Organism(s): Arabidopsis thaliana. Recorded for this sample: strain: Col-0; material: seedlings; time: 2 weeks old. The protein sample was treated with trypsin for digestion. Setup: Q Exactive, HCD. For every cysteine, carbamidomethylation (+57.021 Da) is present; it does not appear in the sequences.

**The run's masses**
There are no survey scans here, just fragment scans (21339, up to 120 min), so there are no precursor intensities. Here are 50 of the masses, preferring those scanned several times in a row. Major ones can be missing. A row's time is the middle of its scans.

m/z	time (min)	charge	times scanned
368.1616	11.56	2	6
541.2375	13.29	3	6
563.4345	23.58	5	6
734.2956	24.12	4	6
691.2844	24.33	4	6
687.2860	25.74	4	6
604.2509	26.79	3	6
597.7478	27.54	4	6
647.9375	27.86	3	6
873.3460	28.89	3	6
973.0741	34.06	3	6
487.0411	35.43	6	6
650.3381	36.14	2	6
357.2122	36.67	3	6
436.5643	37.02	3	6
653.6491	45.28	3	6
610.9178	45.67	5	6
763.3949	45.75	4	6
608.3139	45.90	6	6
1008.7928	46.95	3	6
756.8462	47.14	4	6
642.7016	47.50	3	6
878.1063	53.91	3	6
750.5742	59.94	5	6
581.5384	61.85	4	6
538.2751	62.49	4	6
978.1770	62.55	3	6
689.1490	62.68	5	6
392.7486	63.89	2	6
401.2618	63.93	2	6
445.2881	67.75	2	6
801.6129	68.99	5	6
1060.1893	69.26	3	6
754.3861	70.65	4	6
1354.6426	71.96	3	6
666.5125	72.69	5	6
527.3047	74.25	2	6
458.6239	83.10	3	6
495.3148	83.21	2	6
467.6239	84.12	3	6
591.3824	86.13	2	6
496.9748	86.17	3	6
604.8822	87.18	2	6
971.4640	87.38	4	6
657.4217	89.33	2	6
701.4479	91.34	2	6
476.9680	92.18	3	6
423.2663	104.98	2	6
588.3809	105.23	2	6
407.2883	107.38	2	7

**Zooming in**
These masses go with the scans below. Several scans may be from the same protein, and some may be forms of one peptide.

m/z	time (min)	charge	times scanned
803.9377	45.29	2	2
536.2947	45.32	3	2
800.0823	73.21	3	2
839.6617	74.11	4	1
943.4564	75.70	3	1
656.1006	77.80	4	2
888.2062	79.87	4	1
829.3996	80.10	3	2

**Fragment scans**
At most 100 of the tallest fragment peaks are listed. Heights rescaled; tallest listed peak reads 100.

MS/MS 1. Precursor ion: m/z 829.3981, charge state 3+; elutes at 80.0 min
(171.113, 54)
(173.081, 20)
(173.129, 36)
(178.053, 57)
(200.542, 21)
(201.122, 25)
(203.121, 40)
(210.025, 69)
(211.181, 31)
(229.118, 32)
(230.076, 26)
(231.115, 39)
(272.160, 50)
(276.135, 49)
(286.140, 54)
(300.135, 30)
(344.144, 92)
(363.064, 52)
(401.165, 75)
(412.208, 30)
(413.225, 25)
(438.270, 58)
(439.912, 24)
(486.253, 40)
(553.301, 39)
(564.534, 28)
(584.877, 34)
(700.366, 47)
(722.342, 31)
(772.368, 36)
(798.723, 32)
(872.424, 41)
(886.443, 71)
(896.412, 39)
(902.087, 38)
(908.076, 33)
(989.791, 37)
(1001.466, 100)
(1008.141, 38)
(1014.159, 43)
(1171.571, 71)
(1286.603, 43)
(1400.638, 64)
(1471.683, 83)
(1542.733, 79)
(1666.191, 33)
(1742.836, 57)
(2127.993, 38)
Identified fragments:
| m/z | ion |
|---|---|
| 438.270 | y3 +YKK |
| 553.301 | y4 +D |
| 700.366 | y5 +F |
| 886.443 | y6 +W |
| 1001.466 | y7 +D |
| 1171.571 | y9 +GI |
| 1286.603 | y10 +D |
| 1400.638 | y11 +N |
| 1471.683 | y12 +A |
| 1542.733 | y13 +A |
| 1742.836 | y15 +SL |
| 171.113 | b2 +GI |
| 286.140 | b3 +D |
| 401.165 | b4 +D |
| 173.129 | int. SL-CO |
| 201.122 | int. SL |
| 203.121 | int. MV-CO |
| 229.118 | int. ID |
| 230.076 | int. ND |
| 231.115 | int. MV |
| 272.160 | int. SLA |
| 344.144 | int. IDD |
Match: GIDDIMVSLAANDGIDWFDYKK, probability 0.99

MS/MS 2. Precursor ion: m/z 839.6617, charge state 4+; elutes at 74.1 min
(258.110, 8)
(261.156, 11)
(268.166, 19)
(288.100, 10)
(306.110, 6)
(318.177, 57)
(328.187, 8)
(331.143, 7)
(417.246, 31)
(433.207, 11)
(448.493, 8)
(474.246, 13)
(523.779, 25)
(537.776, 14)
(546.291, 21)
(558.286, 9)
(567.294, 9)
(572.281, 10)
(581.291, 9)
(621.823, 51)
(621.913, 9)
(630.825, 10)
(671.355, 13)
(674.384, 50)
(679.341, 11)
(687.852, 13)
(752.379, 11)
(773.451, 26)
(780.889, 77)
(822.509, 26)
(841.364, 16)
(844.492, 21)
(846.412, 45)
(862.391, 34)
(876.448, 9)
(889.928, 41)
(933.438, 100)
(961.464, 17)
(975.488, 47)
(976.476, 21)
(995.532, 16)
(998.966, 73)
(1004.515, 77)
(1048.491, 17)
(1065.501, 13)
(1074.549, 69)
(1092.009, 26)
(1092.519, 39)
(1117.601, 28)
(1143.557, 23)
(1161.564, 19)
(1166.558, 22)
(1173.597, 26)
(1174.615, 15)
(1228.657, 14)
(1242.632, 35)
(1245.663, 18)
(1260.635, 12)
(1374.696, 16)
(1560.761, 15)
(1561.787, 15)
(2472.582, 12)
Identified fragments:
| m/z | ion |
|---|---|
| 261.156 | y3 +GGK |
| 417.246 | y5 +VG |
| 546.291 | y6 +E |
| 674.384 | y7 +K |
| 773.451 | y8 +V |
| 844.492 | y9 +A |
| 1004.515 | y10 +C |
| 1117.601 | y11 +I |
| 1245.663 | y12 +Q |
| 1374.696 | y13 +E |
| 687.852 | y13++ |
| 752.379 | y14++ +E |
| 1560.761 | y15 +G |
| 780.889 | y15++ |
| 846.412 | y16++ +M |
| 889.928 | y17++ +S |
| 933.438 | y18++ +S |
| 998.966 | y19++ +M |
| 1048.491 | y20++ +V |
| 1092.009 | y21++ +S |
| 318.177 | b3 +LGF |
| 433.207 | b4 +D |
| 862.391 | b8 |
| 975.488 | b9 +I |
| 1074.549 | b10 +V |
| 537.776 | b10++ |
| 1173.597 | b11 +V |
| 1260.635 | b12 +S |
| 630.825 | b12++ |
| 1228.657 | y12-NH3 |
| 679.341 | y13-NH3++ |
| 1242.632 | b12-H2O |
| 621.823 | b12-H2O++ |
| 671.355 | b13-H2O++ |
| 258.110 | int. EQ |
| 288.100 | int. MSS-H2O |
| 306.110 | int. MSS |
| 328.187 | int. DIV |
| 331.143 | int. CAV |
| 1092.519 | y21++ 13C |
Match: LGFDEGKDIVVSVMSSMGEEQICAVKEVGGGK, probability 0.99

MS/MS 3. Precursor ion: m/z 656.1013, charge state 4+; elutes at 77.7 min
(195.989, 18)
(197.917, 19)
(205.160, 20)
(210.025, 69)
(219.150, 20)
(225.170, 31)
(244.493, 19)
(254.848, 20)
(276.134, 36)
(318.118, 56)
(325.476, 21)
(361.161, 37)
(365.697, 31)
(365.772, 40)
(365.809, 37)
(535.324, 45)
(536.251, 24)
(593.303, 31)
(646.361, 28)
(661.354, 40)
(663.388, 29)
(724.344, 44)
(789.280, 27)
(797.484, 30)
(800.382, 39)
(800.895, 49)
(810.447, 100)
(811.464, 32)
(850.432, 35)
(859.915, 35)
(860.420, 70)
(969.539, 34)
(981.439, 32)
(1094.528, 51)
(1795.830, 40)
Identified fragments:
| m/z | ion |
|---|---|
| 535.324 | y4 |
| 663.388 | y5 +Q |
| 810.447 | y6 +F |
| 593.303 | b6 |
| 724.344 | b7 +M |
| 981.439 | b9 +EQ |
| 1094.528 | b10 +L |
| 661.354 | b12++ +KV |
| 800.382 | b14++ +YD |
| 646.361 | y5-NH3 |
Match: GLEGHVMEQLKVYDVIFQFIQK, probability 0.90

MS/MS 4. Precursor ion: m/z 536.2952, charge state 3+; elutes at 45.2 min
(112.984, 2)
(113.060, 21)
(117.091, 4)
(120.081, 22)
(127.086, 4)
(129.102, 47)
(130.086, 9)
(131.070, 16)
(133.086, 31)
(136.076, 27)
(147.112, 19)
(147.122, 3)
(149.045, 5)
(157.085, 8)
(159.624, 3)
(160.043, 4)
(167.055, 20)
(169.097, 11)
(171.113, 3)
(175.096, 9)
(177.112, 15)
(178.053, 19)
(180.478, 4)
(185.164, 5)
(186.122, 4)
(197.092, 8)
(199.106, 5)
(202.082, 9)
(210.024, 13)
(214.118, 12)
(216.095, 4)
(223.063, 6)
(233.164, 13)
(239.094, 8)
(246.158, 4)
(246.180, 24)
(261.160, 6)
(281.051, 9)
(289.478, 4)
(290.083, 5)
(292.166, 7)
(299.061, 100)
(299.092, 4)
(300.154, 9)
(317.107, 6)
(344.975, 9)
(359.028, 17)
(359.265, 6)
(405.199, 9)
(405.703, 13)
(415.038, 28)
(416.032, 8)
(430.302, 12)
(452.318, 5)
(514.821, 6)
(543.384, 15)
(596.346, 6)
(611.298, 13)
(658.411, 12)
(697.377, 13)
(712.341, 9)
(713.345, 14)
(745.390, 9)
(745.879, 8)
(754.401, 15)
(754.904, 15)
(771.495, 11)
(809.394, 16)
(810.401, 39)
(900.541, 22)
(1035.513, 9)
Identified fragments:
| m/z | ion |
|---|---|
| 147.112 | y1 +K |
| 246.180 | y2 +V |
| 359.265 | y3 +I |
| 430.302 | y4 +A |
| 543.384 | y5 +I |
| 658.411 | y6 +D |
| 771.495 | y7 +L |
| 900.541 | y8 +E |
| 514.821 | y9++ +K |
| 596.346 | y10++ +Y |
| 697.377 | y12++ +SD |
| 754.401 | y13++ +N |
| 214.118 | b2 +VN |
| 129.102 | y1-H2O |
| 130.086 | y1-NH3 |
| 745.390 | y13-H2O++ |
| 197.092 | b2-NH3 |
| 186.122 | a2 |
| 300.154 | int. DIA |
| 317.107 | int. NSD |
| 136.076 | imm. Y |
| 754.904 | y13++ 13C |
Match: VNSDYKELDIAIVK, probability 0.99

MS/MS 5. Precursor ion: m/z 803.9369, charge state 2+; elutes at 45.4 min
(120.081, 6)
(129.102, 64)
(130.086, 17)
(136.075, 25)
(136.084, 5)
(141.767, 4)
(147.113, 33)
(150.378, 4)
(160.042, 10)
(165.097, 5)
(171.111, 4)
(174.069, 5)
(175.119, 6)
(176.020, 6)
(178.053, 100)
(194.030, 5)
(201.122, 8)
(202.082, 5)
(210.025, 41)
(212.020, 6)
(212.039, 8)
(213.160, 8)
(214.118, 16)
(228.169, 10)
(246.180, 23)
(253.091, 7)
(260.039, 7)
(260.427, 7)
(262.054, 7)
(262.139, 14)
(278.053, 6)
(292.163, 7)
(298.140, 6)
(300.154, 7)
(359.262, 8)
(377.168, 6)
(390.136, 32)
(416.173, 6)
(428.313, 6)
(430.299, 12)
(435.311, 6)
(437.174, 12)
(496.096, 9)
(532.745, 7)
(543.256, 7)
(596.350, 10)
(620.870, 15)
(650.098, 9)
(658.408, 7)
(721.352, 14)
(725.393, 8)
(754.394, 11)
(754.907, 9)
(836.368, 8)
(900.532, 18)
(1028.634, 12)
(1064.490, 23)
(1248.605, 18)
Same neutral mass as scan 4, at another charge and at about the same time. Shared peaks include that scan's y1, y2, y3, y4, y6, y8, y10++ and y13++.
Identified fragments:
| m/z | ion |
|---|---|
| 147.113 | y1 +K |
| 246.180 | y2 +V |
| 359.262 | y3 +I |
| 430.299 | y4 +A |
| 658.408 | y6 +DI |
| 900.532 | y8 +EL |
| 1028.634 | y9 +K |
| 596.350 | y10++ +Y |
| 754.394 | y13++ +NSD |
| 214.118 | b2 +VN |
| 416.173 | b4 +SD |
| 836.368 | b7 +YKE |
| 1064.490 | b9 +LD |
| 532.745 | b9++ |
| 1248.605 | b11 +IA |
| 129.102 | y1-H2O |
| 130.086 | y1-NH3 |
| 228.169 | y2-H2O |
| 300.154 | int. DIA |
| 136.075 | imm. Y |
Match: VNSDYKELDIAIVK, probability 0.99

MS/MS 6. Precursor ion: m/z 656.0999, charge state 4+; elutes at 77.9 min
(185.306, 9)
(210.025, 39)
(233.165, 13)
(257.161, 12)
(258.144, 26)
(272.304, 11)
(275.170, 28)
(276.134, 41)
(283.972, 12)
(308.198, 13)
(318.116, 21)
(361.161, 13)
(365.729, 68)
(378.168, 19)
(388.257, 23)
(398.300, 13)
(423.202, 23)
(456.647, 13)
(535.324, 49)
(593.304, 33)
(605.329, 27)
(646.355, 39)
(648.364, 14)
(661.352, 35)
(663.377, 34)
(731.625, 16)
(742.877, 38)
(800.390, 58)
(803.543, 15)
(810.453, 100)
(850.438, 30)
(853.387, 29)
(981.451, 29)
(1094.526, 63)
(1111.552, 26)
The same precursor as scan 3 and at about the same time. The peaks in common include that scan's b6, b9, b10, b12++, b14++, y4, y5 and y6.
Identified fragments:
| m/z | ion |
|---|---|
| 275.170 | y2 +QK |
| 388.257 | y3 +I |
| 535.324 | y4 +F |
| 663.377 | y5 +Q |
| 810.453 | y6 +F |
| 593.304 | b6 |
| 853.387 | b8 +ME |
| 981.451 | b9 +Q |
| 1094.526 | b10 +L |
| 661.352 | b12++ +KV |
| 742.877 | b13++ +Y |
| 800.390 | b14++ +D |
| 257.161 | y2-H2O |
| 258.144 | y2-NH3 |
| 646.355 | y5-NH3 |
| 276.134 | int. FQ |
| 378.168 | int. VYD |
| 423.202 | int. FQF |
Match: GLEGHVMEQLKVYDVIFQFIQK, probability 0.99

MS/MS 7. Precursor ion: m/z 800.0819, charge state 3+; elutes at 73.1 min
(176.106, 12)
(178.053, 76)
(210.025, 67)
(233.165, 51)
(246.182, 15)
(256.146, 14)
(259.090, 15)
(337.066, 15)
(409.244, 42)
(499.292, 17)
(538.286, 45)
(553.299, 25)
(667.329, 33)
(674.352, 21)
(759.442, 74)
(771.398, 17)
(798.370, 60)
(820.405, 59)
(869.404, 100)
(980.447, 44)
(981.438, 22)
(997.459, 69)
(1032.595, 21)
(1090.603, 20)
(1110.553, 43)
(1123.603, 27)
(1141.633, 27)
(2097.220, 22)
Identified fragments:
| m/z | ion |
|---|---|
| 246.182 | y2 +VK |
| 409.244 | y3 +Y |
| 538.286 | y4 +E |
| 667.329 | y5 +E |
| 798.370 | y6 +M |
| 869.404 | y7 +A |
| 997.459 | y8 +Q |
| 1110.553 | y9 +L |
| 820.405 | y14++ |
| 759.442 | b6 |
| 1141.633 | b10 |
| 980.447 | y8-NH3 |
| 1123.603 | b10-H2O |
| 233.165 | a2 |
| 259.090 | int. EE |
| 674.352 | int. PTSFLQ |
Match: FIKIEQPPTSFLQAMEEYVK, probability 0.99

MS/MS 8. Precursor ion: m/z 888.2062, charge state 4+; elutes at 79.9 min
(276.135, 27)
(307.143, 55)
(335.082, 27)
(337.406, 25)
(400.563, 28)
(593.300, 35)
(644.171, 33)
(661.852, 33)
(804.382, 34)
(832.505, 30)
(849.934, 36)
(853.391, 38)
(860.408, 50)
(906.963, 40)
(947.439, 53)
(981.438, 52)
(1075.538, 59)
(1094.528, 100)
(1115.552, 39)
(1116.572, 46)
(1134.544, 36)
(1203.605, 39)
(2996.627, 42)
Against scan 3, the neutral mass is about 928.42 Da heavier. The peaks in common include scan 3's b6, b9 and b10.
Identified fragments:
| m/z | ion |
|---|---|
| 307.143 | y2 +CK |
| 860.408 | y7 |
| 947.439 | y8 +S |
| 1075.538 | y9 +K |
| 1203.605 | y10 +Q |
| 593.300 | b6 |
| 853.391 | b8 +ME |
| 981.438 | b9 +Q |
| 1094.528 | b10 +L |
| 849.934 | b15++ |
| 276.135 | int. FQ |
Match: GLEGHVMEQLKVYDVIFQFIQKSPDDIICK, probability 0.90

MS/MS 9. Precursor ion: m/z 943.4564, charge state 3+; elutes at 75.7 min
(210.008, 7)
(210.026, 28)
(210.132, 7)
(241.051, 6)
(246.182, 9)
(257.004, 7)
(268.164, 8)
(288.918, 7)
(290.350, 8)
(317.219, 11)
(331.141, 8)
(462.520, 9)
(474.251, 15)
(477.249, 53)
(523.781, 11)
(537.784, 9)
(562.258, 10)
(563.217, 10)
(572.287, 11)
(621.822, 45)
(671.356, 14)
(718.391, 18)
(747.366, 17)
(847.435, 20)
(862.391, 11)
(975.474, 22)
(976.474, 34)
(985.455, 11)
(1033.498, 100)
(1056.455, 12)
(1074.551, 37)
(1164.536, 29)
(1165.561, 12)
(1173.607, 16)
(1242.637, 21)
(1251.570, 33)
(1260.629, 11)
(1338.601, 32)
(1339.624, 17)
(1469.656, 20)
Relative to scan 2, the neutral mass is about 527.27 Da lighter. Shared peaks include scan 2's b8, b9, b10, b10++ and b11. Shifted by that mass: that scan's y8 to 246.182 (y2 here), y9 to 317.219 (y3 here), y10 to 477.249 (y4 here), y12 to 718.391 (y6 here), y13 to 847.435 (y7 here).
Identified fragments:
| m/z | ion |
|---|---|
| 246.182 | y2 +VK |
| 317.219 | y3 +A |
| 477.249 | y4 +C |
| 718.391 | y6 +QI |
| 847.435 | y7 +E |
| 976.474 | y8 +E |
| 1033.498 | y9 +G |
| 1164.536 | y10 +M |
| 1251.570 | y11 +S |
| 1338.601 | y12 +S |
| 1469.656 | y13 +M |
| 562.258 | b5 |
| 747.366 | b7 +GK |
| 862.391 | b8 +D |
| 975.474 | b9 +I |
| 1074.551 | b10 +V |
| 537.784 | b10++ |
| 1173.607 | b11 +V |
| 1242.637 | b12-H2O |
| 621.822 | b12-H2O++ |
| 671.356 | b13-H2O++ |
| 331.141 | int. CAV |
Match: LGFDEGKDIVVSVMSSMGEEQICAVK, probability 0.99

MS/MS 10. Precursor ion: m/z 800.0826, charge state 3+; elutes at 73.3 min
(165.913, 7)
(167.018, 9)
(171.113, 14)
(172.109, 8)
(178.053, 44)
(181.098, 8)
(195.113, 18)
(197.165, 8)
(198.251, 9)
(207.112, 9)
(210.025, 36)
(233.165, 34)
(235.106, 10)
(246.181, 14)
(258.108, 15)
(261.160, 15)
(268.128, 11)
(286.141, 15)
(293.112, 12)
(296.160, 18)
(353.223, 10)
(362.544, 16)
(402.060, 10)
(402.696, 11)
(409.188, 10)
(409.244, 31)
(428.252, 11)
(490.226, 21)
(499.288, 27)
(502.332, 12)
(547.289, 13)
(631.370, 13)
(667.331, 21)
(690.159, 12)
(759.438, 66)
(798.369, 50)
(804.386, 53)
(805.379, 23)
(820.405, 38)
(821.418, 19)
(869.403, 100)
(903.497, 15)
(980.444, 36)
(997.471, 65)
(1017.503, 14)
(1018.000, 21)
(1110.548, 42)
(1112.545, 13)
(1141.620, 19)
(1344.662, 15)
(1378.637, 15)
Same precursor as scan 7 and at about the same time. Recurring here: scan 7's y2, y3, y5, y6, y7, y8, y9 and y14++.
Identified fragments:
| m/z | ion |
|---|---|
| 246.181 | y2 +VK |
| 409.244 | y3 +Y |
| 667.331 | y5 +EE |
| 798.369 | y6 +M |
| 869.403 | y7 +A |
| 997.471 | y8 +Q |
| 1110.548 | y9 +L |
| 1344.662 | y11 +SF |
| 820.405 | y14++ +PPT |
| 261.160 | b2 +FI |
| 502.332 | b4 +KI |
| 759.438 | b6 +EQ |
| 1141.620 | b10 |
| 980.444 | y8-NH3 |
| 490.226 | y8-H2O++ |
| 233.165 | a2 |
| 195.113 | int. PP |
| 207.112 | int. SF-CO |
| 235.106 | int. SF |
| 258.108 | int. EQ |
| 268.128 | int. PTS-H2O |
| 286.141 | int. PTS |
| 293.112 | int. EY |
| 296.160 | int. PPT |
| 499.288 | int. KIEQ |
Match: FIKIEQPPTSFLQAMEEYVK, probability 0.99

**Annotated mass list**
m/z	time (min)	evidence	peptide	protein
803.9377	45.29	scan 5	VNSDYKELDIAIVK	At5g35200
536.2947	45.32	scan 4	VNSDYKELDIAIVK	At5g35200
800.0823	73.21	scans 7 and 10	FIKIEQPPTSFLQAMEEYVK	At5g35200
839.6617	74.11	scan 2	LGFDEGKDIVVSVMSSMGEEQICAVKEVGGGK	ELF5A-2
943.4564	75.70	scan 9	LGFDEGKDIVVSVMSSMGEEQICAVK	ELF5A-2
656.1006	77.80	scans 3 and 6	GLEGHVMEQLKVYDVIFQFIQK	MLP328
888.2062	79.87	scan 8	GLEGHVMEQLKVYDVIFQFIQKSPDDIICK	MLP328
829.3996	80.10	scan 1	GIDDIMVSLAANDGIDWFDYKK	LFNR2

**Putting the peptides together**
- Scans 2 and 9: 2 peptides of Eukaryotic translation initiation factor 5A-2 (ELF5A-2, Q93VP3). These scans cover residues 128-159 of its 159 residues.
- Scans 3, 6 and 8: 2 peptides of MLP-like protein 328 (MLP328, Q9ZVF3). These scans cover residues 86-115 of its 151 residues.
- Scans 4, 5, 7 and 10: 2 peptides of Putative clathrin assembly protein At5g35200 (At5g35200, Q9LHS0). These scans cover residues 29-42 and 282-301 of its 544 residues.